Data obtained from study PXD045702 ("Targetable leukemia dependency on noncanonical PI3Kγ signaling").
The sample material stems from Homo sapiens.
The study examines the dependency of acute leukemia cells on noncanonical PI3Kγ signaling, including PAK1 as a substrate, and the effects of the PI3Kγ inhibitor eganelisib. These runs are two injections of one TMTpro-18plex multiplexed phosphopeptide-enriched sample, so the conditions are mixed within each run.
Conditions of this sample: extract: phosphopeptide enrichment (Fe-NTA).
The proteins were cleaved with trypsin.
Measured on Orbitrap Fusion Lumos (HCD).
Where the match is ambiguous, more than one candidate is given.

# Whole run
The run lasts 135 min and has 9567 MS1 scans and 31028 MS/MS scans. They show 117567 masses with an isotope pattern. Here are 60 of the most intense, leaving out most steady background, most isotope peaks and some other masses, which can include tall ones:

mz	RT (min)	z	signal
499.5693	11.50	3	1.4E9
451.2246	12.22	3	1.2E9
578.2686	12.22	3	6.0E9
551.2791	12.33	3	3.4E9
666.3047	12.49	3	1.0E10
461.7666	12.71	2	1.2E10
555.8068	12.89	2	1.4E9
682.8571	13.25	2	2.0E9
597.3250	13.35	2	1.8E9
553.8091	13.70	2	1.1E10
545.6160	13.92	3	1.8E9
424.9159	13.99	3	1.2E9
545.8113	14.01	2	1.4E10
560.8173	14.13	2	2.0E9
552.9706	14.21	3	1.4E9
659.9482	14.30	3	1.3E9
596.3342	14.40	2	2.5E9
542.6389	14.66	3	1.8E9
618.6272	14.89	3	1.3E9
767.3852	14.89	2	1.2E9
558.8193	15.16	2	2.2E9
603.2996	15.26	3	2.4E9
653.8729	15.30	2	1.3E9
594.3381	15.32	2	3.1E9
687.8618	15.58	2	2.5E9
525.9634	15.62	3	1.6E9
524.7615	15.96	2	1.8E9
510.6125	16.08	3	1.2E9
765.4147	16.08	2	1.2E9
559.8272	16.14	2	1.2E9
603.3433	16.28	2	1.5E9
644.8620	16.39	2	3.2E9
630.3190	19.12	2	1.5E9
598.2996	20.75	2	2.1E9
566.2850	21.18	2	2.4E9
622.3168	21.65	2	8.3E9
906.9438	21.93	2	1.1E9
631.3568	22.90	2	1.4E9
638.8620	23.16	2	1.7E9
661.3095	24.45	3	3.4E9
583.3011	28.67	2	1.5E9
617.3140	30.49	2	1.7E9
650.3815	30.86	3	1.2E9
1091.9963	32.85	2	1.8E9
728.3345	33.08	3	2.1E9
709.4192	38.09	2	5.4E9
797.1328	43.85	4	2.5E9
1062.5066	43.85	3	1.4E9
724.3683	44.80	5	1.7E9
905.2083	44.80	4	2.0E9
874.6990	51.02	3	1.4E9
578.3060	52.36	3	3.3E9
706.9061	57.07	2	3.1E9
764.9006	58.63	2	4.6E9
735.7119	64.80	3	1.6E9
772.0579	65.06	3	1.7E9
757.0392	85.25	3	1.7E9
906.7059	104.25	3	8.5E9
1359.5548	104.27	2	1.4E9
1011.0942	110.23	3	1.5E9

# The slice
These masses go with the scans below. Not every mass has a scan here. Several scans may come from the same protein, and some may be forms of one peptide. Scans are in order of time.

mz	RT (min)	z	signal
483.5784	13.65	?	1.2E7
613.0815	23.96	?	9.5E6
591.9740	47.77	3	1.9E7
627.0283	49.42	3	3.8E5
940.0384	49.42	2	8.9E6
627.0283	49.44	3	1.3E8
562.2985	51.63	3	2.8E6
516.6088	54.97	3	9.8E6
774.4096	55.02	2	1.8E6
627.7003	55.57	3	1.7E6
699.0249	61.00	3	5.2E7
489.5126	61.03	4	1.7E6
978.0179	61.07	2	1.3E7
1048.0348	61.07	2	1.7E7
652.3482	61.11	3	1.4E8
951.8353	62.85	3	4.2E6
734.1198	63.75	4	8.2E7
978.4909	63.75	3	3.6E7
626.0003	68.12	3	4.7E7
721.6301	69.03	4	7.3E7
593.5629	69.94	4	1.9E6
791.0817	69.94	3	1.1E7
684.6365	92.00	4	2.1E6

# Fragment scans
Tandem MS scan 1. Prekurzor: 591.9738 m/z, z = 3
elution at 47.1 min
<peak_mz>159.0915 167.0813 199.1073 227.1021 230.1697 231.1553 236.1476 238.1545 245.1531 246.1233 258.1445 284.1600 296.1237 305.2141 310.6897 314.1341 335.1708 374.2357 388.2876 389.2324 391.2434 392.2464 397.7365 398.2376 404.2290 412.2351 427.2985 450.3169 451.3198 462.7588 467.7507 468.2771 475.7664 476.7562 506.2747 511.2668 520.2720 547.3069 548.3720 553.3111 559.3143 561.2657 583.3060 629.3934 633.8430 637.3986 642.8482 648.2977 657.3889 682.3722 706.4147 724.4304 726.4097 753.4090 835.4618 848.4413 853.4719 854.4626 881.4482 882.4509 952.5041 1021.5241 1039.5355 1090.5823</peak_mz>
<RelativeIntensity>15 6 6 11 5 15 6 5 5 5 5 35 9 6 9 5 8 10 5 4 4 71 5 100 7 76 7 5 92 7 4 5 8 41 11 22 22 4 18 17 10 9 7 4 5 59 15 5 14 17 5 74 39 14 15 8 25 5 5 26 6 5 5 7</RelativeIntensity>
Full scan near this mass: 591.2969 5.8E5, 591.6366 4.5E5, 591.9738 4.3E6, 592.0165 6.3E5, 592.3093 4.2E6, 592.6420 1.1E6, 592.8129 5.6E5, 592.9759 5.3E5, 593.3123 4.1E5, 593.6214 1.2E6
Rank 1: [+304.2071]-SPPAS[+79.9663]PESWK[+304.2071]
Estimated probability: 0.99
Other possibilities: -
Peak annotations: 451.3198 [y1]; 724.4304 [y3]; 392.2464 [b1]; 637.3986 [y2]; 726.4097 [b5-98]; 853.4719 [y4]; 159.0915 [Imm-W]; 835.4618 [y4-18]; 642.8482 [y9-98^2]; 657.3889 [b4]; 227.1021 [int(PE)]; 559.3143 [prec-98^3]; 310.6897 [y2-17^2]; 296.1237 [int(PES-18)]; 475.7664 [y5^2]; 1090.5823 [y7-98]; 952.5041 [b7-98]; 199.1073 [int(PE-28)]; 305.2141 [intact tag]; 706.4147 [y3-18]; 1039.5355 [b8-98]; 314.1341 [int(PES)]; 629.3934 [a4]

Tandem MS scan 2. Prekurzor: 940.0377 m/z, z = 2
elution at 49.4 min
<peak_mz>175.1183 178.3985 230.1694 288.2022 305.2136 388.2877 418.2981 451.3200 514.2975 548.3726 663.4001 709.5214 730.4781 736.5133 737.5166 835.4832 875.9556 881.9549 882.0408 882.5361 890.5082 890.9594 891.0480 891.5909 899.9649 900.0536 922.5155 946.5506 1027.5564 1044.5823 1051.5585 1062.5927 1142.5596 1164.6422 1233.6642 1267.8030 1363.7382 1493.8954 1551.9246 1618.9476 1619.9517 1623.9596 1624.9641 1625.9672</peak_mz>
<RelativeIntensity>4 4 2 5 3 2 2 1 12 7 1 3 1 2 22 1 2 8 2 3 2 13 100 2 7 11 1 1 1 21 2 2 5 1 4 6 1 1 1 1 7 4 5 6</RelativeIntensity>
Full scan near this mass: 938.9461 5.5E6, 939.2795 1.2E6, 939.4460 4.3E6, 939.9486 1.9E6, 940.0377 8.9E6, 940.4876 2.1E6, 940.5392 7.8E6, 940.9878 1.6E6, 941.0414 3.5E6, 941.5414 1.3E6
Rank 1: [+304.2071]-K[+304.2071]PGPPLS[+79.9663]PEIR
Estimated probability: 0.99
Other possibilities: -
Peak annotations: 891.0480 [prec-98^2]; 737.5166 [b1]; 1044.5823 [y10-98]; 514.2975 [y4]; 1267.8030 [b7-98]; 288.2022 [y2]; 1142.5596 [y10]; 175.1183 [y1]; 709.5214 [a1]; 305.2136 [intact tag]; 891.5909 [b3]; 890.5082 [y8-98]; 1493.8954 [b9-98]

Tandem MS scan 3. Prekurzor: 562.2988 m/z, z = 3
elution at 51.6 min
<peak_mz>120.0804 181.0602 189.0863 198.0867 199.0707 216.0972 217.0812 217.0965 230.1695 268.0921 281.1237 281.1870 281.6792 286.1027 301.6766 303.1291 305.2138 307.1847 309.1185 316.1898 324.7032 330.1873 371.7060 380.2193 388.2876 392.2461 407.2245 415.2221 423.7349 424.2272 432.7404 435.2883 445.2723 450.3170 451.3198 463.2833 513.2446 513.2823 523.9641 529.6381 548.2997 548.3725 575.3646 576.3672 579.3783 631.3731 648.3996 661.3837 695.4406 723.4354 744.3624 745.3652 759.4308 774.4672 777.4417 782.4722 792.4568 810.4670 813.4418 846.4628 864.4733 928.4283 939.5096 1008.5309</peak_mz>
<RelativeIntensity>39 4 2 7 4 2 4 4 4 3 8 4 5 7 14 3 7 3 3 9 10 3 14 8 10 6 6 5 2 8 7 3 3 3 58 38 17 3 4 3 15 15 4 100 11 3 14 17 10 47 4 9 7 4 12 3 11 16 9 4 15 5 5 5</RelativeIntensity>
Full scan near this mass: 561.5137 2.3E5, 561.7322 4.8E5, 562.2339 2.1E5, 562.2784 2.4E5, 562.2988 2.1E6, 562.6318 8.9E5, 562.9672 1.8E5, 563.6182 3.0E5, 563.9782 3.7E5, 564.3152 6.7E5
Rank 1: [+304.2071]-SALFSES[+79.9663]QK[+304.2071]
Estimated probability: 0.99
Other possibilities: -
Peak annotations: 576.3672 [b3]; 451.3198 [y1]; 723.4354 [b4]; 120.0804 [Imm-F]; 463.2833 [b2]; 810.4670 [b5]; 548.3725 [a3]; 864.4733 [y5-98]; 648.3996 [y3-98]; 777.4417 [y4-98]; 792.4568 [b5-18]; 579.3783 [y2]; 695.4406 [a4]; 324.7032 [y3-98^2]; 432.7404 [y5-98^2]; 305.2138 [intact tag]; 392.2461 [b1]; 281.6792 [y2-17^2]; 1008.5309 [b7-98]; 939.5096 [b6]; 217.0812 [int(SE)]; 199.0707 [int(SE-18)]; 445.2723 [b2-18]; 529.6381 [prec-98^3]; 782.4722 [a5]; 435.2883 [a2]; 189.0863 [int(SE-28)]

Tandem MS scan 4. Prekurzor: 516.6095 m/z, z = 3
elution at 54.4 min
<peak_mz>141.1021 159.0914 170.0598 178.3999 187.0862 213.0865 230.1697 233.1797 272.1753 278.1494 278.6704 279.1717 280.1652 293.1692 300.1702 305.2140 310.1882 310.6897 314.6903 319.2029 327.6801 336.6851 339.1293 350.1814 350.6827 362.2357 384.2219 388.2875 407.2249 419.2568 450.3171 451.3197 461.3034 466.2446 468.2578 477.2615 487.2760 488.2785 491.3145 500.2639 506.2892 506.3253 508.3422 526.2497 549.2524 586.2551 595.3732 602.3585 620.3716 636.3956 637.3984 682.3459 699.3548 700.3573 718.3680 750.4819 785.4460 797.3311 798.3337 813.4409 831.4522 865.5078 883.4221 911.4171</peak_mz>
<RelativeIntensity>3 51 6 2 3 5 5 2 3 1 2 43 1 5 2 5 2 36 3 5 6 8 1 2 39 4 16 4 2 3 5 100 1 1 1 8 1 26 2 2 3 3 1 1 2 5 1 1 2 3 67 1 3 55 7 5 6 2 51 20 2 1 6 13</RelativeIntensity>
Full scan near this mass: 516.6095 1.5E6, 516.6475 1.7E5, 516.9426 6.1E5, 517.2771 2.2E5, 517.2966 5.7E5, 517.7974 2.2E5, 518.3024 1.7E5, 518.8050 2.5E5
Rank 1: [+304.2071]-GGS[+79.9663]PDLWK[+304.2071]
Estimated probability: 0.99
Other possibilities: -
Peak annotations: 451.3197 [y1]; 637.3984 [y2]; 700.3573 [b5-98]; 159.0914 [Imm-W]; 798.3337 [b5]; 310.6897 [y2-17^2]; 488.2785 [b3-98]; 813.4409 [b6-98]; 911.4171 [b6]; 883.4221 [a6]; 319.2029 [y2^2]; 750.4819 [y3]; 305.2140 [intact tag]; 213.0865 [int(PD)]; 586.2551 [b3]; 362.2357 [b1]; 419.2568 [b2]; 272.1753 [int(LW-28)]; 620.3716 [y2-17]; 300.1702 [int(LW)]; 865.5078 [y4]

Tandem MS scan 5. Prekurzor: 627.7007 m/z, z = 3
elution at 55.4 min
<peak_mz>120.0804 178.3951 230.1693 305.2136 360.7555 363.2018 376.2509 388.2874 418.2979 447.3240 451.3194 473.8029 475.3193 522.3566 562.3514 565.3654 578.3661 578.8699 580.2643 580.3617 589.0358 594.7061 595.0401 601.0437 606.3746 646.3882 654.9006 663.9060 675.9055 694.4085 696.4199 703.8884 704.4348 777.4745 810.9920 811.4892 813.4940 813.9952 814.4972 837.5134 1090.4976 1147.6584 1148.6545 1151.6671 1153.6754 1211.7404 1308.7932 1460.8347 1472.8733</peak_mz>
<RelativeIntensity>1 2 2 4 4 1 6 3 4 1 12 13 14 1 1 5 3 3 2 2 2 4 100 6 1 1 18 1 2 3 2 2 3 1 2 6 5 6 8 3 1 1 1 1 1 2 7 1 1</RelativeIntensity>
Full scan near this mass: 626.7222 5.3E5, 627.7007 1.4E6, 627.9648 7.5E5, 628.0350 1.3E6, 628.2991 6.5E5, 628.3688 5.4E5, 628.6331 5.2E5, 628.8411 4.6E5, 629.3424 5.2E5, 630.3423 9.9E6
Rank 1: [+304.2071]-AVPPVS[+79.9663]PELRK[+304.2071]
Estimated probability: 0.99
Other possibilities: -
Peak annotations: 595.0401 [prec-98^3]; 654.9006 [y9-98^2]; 475.3193 [b2]; 473.8029 [y5^2]; 451.3194 [y1]; 1308.7932 [y9-98]; 376.2509 [b1]; 360.7555 [y3^2]; 305.2136 [intact tag]; 704.4348 [y10-98^2]; 837.5134 [b6-98]; 1211.7404 [y8-98]; 703.8884 [y9^2]; 447.3240 [a2]; 606.3746 [y8-98^2]

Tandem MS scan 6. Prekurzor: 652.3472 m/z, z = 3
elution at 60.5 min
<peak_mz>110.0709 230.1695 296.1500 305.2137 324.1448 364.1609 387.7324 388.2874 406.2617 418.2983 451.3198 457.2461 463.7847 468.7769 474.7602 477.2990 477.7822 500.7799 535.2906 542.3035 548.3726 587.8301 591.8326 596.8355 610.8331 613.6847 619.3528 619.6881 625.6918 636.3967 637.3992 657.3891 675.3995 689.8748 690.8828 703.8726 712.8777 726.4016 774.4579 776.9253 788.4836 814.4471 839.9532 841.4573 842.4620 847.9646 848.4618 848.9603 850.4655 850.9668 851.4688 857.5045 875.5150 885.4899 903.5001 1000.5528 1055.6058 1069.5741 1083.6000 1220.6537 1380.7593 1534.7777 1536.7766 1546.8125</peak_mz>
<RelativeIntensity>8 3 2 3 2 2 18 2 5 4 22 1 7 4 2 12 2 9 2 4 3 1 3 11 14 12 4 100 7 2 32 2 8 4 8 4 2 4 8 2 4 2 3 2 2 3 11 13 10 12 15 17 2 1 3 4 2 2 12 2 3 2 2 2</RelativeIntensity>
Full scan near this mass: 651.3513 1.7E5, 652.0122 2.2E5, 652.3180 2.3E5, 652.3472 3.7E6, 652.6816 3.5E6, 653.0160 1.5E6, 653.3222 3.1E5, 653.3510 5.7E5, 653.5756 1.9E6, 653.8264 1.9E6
Rank 1: [+304.2071]-TAPTLS[+79.9663]PEHWK[+304.2071]
Estimated probability: 0.99
Other possibilities: -
Peak annotations: 619.6881 [prec-98^3]; 637.3992 [y2]; 451.3198 [y1]; 387.7324 [y3^2]; 857.5045 [b6-98]; 610.8331 [b9-98^2]; 1083.6000 [b8-98]; 477.2990 [b2]; 500.7799 [y5^2]; 675.3995 [b4]; 774.4579 [y3]; 690.8828 [y9-98^2]; 110.0709 [Imm-H]; 406.2617 [b1]; 788.4836 [b5]; 726.4016 [y10-98^2]; 703.8726 [b10-98^2]; 1000.5528 [y5]; 903.5001 [y4]; 1380.7593 [y9-98]; 305.2137 [intact tag]; 591.8326 [y7-98^2]; 535.2906 [y6-98^2]; 657.3891 [b4-18]; 1069.5741 [y6-98]; 364.1609 [int(PEH)]; 1220.6537 [b9-98]; 324.1448 [int(HW)]; 296.1500 [int(HW-28)]; 885.4899 [y4-18]

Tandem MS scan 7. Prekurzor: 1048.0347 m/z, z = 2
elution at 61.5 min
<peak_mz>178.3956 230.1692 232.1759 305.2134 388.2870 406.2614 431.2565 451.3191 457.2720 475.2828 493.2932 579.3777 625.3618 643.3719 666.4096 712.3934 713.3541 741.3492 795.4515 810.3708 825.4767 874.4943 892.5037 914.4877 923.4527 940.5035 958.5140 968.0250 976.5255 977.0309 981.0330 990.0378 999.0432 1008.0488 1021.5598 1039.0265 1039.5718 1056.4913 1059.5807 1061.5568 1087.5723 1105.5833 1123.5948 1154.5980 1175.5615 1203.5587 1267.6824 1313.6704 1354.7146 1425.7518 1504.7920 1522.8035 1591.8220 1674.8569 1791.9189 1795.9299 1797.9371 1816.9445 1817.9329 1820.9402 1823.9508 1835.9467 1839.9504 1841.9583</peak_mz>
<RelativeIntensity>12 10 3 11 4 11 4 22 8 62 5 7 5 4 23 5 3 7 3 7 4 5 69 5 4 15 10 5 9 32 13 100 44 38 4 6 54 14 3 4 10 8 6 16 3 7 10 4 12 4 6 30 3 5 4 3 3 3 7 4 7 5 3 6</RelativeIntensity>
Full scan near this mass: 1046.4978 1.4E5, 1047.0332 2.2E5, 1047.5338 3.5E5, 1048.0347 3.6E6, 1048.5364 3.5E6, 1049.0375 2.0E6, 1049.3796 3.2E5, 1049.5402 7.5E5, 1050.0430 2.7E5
Rank 1: [+304.2071]-TS[+79.9663]PASLDFPESQK[+304.2071]
Estimated probability: 0.99
Other possibilities: -
Peak annotations: 892.5037 [y5]; 475.2828 [b2-98]; 1039.5718 [y6]; 999.0432 [prec-98^2]; 1522.8035 [y11]; 666.4096 [y3]; 451.3191 [y1]; 1154.5980 [y7]; 1056.4913 [b7]; 1354.7146 [y9]; 406.2614 [b1]; 305.2134 [intact tag]; 958.5140 [b7-98]; 1267.6824 [y8]; 1105.5833 [b8-98]; 810.3708 [b5-18]; 1203.5587 [b8]; 579.3777 [y2]; 741.3492 [b4]; 1039.0265 [prec-18^2]; 1504.7920 [y11-18]; 874.4943 [y5-18]; 1021.5598 [y6-18]; 923.4527 [b6-18]; 643.3719 [b4-98]; 1425.7518 [y10]; 795.4515 [y4]; 713.3541 [a4]; 1591.8220 [y12-98]; 1175.5615 [a8]

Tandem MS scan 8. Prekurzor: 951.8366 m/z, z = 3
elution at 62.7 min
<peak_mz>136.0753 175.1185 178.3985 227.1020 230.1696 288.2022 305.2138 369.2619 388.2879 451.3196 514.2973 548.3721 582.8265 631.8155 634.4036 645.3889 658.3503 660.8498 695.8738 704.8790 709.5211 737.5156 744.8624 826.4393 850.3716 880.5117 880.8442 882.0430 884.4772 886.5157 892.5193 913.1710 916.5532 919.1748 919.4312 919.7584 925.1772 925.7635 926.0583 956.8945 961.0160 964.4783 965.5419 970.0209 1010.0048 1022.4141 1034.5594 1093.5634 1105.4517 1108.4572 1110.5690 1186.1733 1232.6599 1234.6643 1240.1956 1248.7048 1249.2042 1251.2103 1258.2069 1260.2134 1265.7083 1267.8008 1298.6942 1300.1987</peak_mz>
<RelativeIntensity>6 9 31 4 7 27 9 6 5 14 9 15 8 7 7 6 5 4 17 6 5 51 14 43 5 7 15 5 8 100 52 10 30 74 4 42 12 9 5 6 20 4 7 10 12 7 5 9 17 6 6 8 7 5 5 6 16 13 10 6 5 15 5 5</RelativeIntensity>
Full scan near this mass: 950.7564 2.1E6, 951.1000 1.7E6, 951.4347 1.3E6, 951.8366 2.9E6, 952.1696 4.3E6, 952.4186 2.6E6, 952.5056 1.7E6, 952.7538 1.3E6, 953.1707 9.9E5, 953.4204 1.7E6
Against scan 2, the neutral mass is about 974.43 Da heavier. Recurring here: that scan's b1, y1, y2 and y4.
Rank 1: [+304.2071]-K[+304.2071]PGPPLS[+79.9663]PEIRS[+79.9663]PAGSPELR
Estimated probability: 0.90
Other possibilities: -
Peak annotations: 919.1748 [prec-98^3]; 737.5156 [b1]; 826.4393 [y8]; 288.2022 [y2]; 695.8738 [y13-98^2]; 1267.8008 [b7-98]; 744.8624 [y13^2]; 1010.0048 [y19-98^2]; 175.1185 [y1]; 305.2138 [intact tag]; 514.2973 [y4]; 582.8265 [y11-98^2]; 631.8155 [y11^2]; 634.4036 [b7-98^2]; 965.5419 [b12-98^2]; 369.2619 [b1^2]; 709.5211 [a1]; 882.0430 [b11-98^2]; 658.3503 [y6]; 1234.6643 [b18-98^2]

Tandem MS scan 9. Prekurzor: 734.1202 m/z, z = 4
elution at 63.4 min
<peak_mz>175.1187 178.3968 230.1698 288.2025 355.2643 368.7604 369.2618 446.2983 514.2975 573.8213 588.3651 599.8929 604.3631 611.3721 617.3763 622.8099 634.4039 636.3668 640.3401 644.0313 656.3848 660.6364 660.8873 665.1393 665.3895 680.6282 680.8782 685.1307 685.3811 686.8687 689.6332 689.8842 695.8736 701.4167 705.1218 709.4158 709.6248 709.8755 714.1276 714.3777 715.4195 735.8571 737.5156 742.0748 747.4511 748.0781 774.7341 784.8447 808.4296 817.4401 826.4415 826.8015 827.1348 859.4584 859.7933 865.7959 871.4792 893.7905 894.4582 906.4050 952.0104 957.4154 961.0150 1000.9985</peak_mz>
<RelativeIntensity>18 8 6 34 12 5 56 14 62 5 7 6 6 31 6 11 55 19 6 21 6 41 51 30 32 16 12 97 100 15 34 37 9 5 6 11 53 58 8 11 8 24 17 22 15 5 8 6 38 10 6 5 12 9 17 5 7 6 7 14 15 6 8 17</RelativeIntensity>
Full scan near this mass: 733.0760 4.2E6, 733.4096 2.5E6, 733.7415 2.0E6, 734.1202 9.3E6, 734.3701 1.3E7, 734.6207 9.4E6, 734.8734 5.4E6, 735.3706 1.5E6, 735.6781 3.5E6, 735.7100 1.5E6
Against scan 8, this peptide measures about 79.96 Da heavier. Recurring here: that scan's b1, b1^2, y1, y2 and y4. Shifted by that mass, divided by the ion's charge: that scan's y8 to 906.4050, y13^2 to 784.8447.
Rank 1: [+304.2071]-K[+304.2071]PGPPLS[+79.9663]PEIRS[+79.9663]PAGS[+79.9663]PELR
Estimated probability: 0.98
Other possibilities: -
Peak annotations: 514.2975 [y4]; 709.8755 [prec-98^4 13C]; 369.2618 [b1^2]; 634.4039 [b7-98^2]; 709.6248 [prec-98^4]; 808.4296 [y8-98]; 288.2025 [y2]; 735.8571 [y13-98^2]; 175.1187 [y1]; 737.5156 [b1]; 747.4511 [b9-98^2]; 446.2983 [b3^2]; 906.4050 [y8]; 622.8099 [y11-98^2]; 640.3401 [y6-98]; 599.8929 [b6^2]; 784.8447 [y13^2]

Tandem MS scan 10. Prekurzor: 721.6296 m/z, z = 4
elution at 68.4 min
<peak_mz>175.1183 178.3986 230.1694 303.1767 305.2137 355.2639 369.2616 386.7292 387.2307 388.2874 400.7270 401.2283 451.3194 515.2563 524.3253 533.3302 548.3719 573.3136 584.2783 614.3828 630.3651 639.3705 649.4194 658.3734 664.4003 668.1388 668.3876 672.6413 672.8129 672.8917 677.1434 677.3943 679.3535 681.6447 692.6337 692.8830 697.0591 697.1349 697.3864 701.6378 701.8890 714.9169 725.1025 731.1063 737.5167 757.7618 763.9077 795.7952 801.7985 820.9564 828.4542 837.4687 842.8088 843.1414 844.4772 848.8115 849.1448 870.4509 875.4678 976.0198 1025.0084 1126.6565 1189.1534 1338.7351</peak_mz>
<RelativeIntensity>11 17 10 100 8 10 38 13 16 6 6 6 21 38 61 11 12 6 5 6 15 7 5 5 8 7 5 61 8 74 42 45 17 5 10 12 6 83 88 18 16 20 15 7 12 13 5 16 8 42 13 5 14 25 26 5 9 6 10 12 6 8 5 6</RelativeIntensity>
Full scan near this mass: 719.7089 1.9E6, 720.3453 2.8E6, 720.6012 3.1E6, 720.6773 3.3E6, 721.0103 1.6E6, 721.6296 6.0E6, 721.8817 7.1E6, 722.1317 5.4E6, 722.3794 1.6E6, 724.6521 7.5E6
Rank 1: [+304.2071]-K[+304.2071]PSGS[+79.9663]PDLWK[+304.2071]LS[+79.9663]PDQR
Estimated probability: 0.90
Other possibilities: [+304.2071]-K[+304.2071]PS[+79.9663]GSPDLWK[+304.2071]LS[+79.9663]PDQR (prob. 0.10)
Peak annotations (top candidate): 303.1767 [y2]; 697.3864 [prec-98^4 13C]; 697.1349 [prec-98^4]; 524.3253 [b5-98^2]; 820.9564 [y11-98^2]; 515.2563 [y4]; 369.2616 [b1^2]; 714.9169 [y9-98^2]; 679.3535 [b7^2]; 630.3651 [b7-98^2]; 737.5167 [b1]; 175.1183 [y1]; 305.2137 [intact tag]; 1025.0084 [y15-98^2]; 573.3136 [b5^2]; 697.0591 [b10^3]; 763.9077 [y9^2]; 584.2783 [y5-98]; 658.3734 [y8-98^2]

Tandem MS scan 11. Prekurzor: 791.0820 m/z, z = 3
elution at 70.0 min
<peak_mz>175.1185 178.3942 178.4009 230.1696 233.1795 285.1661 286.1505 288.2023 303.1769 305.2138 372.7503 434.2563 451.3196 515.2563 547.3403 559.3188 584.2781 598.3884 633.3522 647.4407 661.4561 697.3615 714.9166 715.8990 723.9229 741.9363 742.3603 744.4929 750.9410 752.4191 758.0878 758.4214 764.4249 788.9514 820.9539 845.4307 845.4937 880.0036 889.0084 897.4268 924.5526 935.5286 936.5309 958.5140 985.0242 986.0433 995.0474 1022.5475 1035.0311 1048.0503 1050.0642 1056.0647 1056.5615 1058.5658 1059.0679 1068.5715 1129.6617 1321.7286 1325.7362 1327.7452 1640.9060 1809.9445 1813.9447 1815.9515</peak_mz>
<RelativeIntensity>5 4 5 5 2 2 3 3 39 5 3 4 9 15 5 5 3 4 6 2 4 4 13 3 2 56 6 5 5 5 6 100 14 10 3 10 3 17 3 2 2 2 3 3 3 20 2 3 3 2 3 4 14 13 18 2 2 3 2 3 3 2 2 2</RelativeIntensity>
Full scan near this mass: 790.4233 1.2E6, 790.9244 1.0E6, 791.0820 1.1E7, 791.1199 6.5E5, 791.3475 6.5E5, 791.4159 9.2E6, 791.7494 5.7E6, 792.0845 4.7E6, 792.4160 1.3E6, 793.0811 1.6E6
Relative to scan 10, this peptide measures about 512.27 Da lighter. Recurring here: scan 10's y1, y2 and y4.
Rank 1: [+304.2071]-PSGSPDLWK[+304.2071]LS[+79.9663]PDQR
Estimated probability: 0.99
Other possibilities: -
Peak annotations: 758.4214 [prec-98^3]; 303.1769 [y2]; 986.0433 [b13-98^2]; 880.0036 [b11-98^2]; 515.2563 [y4]; 714.9166 [y9-98^2]; 845.4307 [b6]; 788.9514 [b9^2]; 633.3522 [b4]; 175.1185 [y1]; 305.2138 [intact tag]; 697.3615 [y6-98]; 958.5140 [b7]; 286.1505 [y2-17]; 1050.0642 [b14-98^2]; 845.4937 [b10^2]; 584.2781 [y5-98]; 1640.9060 [y11-98]; 1035.0311 [b13^2]; 820.9539 [y11-98^2]; 1129.6617 [y7-98]; 285.1661 [y2-18]

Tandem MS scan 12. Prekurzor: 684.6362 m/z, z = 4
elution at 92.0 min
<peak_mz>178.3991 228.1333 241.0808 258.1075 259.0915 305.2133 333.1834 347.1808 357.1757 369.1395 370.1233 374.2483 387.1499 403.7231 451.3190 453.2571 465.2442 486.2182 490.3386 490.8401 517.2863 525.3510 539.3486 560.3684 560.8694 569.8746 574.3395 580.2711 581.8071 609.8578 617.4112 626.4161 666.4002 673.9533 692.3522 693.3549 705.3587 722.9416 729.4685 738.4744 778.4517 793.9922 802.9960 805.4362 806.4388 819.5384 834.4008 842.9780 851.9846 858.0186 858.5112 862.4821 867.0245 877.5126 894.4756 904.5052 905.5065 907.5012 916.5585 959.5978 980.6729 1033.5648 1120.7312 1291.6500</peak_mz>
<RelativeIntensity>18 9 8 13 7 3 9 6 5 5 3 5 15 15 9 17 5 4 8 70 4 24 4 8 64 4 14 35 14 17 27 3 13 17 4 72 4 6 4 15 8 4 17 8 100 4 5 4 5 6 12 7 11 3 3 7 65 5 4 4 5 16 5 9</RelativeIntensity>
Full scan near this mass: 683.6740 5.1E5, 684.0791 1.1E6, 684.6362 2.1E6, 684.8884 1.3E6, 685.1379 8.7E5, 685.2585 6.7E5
Rank 1: [+304.2071]-C[+57.0215]DILVQEELLAS[+79.9663]PK[+304.2071]K[+304.2071]
Estimated probability: 0.99
Other possibilities: -
Peak annotations: 806.4388 [b4]; 693.3549 [b3]; 490.8401 [y3^2]; 905.5065 [b5]; 560.8694 [y5-98^2]; 580.2711 [b2]; 617.4112 [y6-98^2]; 525.3510 [y4-98^2]; 609.8578 [y5^2]; 802.9960 [y9-98^2]; 673.9533 [y7-98^2]; 1033.5648 [b6]; 738.4744 [y8-98^2]; 387.1499 [int(QEE)]; 574.3395 [y4^2]; 258.1075 [int(QE)]; 666.4002 [y6^2]; 867.0245 [y10-98^2]; 228.1333 [int(VQ)]; 1291.6500 [b8]; 451.3190 [y1]; 241.0808 [int(EE-18)]; 778.4517 [y8-18^2]; 259.0915 [int(EE)]; 722.9416 [y7^2]; 907.5012 [y10-17^2]; 980.6729 [y3]; 1120.7312 [y5-98]; 369.1395 [int(QEE-18)]; 357.1757 [int(VQE)]; 465.2442 [b1]; 851.9846 [y9^2]; 916.5585 [y11-98^2]; 486.2182 [int(VQEE)]; 842.9780 [y9-18^2]; 305.2133 [intact tag]; 877.5126 [a5]

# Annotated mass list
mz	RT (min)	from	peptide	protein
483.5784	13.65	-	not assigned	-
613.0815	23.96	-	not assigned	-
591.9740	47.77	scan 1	[+304.2071]-SPPAS[+79.9663]PESWK[+304.2071]	CHAMP1
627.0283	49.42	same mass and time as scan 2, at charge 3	[+304.2071]-K[+304.2071]PGPPLS[+79.9663]PEIR	CHAMP1
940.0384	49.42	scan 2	[+304.2071]-K[+304.2071]PGPPLS[+79.9663]PEIR	CHAMP1
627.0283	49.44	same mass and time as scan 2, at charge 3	[+304.2071]-K[+304.2071]PGPPLS[+79.9663]PEIR	CHAMP1
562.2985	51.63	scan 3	[+304.2071]-SALFSES[+79.9663]QK[+304.2071]	CHAMP1
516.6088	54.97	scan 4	[+304.2071]-GGS[+79.9663]PDLWK[+304.2071]	CHAMP1
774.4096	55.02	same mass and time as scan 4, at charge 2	[+304.2071]-GGS[+79.9663]PDLWK[+304.2071]	CHAMP1
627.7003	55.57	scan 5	[+304.2071]-AVPPVS[+79.9663]PELRK[+304.2071]	CHAMP1
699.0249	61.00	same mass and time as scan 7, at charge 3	[+304.2071]-TS[+79.9663]PASLDFPESQK[+304.2071]	CHAMP1
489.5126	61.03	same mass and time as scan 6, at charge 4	[+304.2071]-TAPTLS[+79.9663]PEHWK[+304.2071]	CHAMP1
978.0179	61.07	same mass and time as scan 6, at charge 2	[+304.2071]-TAPTLS[+79.9663]PEHWK[+304.2071]	CHAMP1
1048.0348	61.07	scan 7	[+304.2071]-TS[+79.9663]PASLDFPESQK[+304.2071]	CHAMP1
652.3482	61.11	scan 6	[+304.2071]-TAPTLS[+79.9663]PEHWK[+304.2071]	CHAMP1
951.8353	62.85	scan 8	[+304.2071]-K[+304.2071]PGPPLS[+79.9663]PEIRS[+79.9663]PAGSPELR	CHAMP1
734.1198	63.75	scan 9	[+304.2071]-K[+304.2071]PGPPLS[+79.9663]PEIRS[+79.9663]PAGS[+79.9663]PELR	CHAMP1
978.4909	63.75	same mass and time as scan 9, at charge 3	[+304.2071]-K[+304.2071]PGPPLS[+79.9663]PEIRS[+79.9663]PAGS[+79.9663]PELR	CHAMP1
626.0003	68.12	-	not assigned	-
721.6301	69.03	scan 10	[+304.2071]-K[+304.2071]PSGS[+79.9663]PDLWK[+304.2071]LS[+79.9663]PDQR (site uncertain)	CHAMP1
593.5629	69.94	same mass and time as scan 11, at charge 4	[+304.2071]-PSGSPDLWK[+304.2071]LS[+79.9663]PDQR	CHAMP1
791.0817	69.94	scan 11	[+304.2071]-PSGSPDLWK[+304.2071]LS[+79.9663]PDQR	CHAMP1
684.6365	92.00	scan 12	[+304.2071]-C[+57.0215]DILVQEELLAS[+79.9663]PK[+304.2071]K[+304.2071]	CHAMP1

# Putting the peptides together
- Scans 1, 2, 3, 4, 5, 6, 7, 8, 9, 10, 11 and 12: 11 peptides of Chromosome alignment-maintaining phosphoprotein 1 (CHAMP1, Q96JM3). These scans cover residues 382-391, 400-456, 458-470, 474-481, 566-574 and 592-606 of its 812 residues.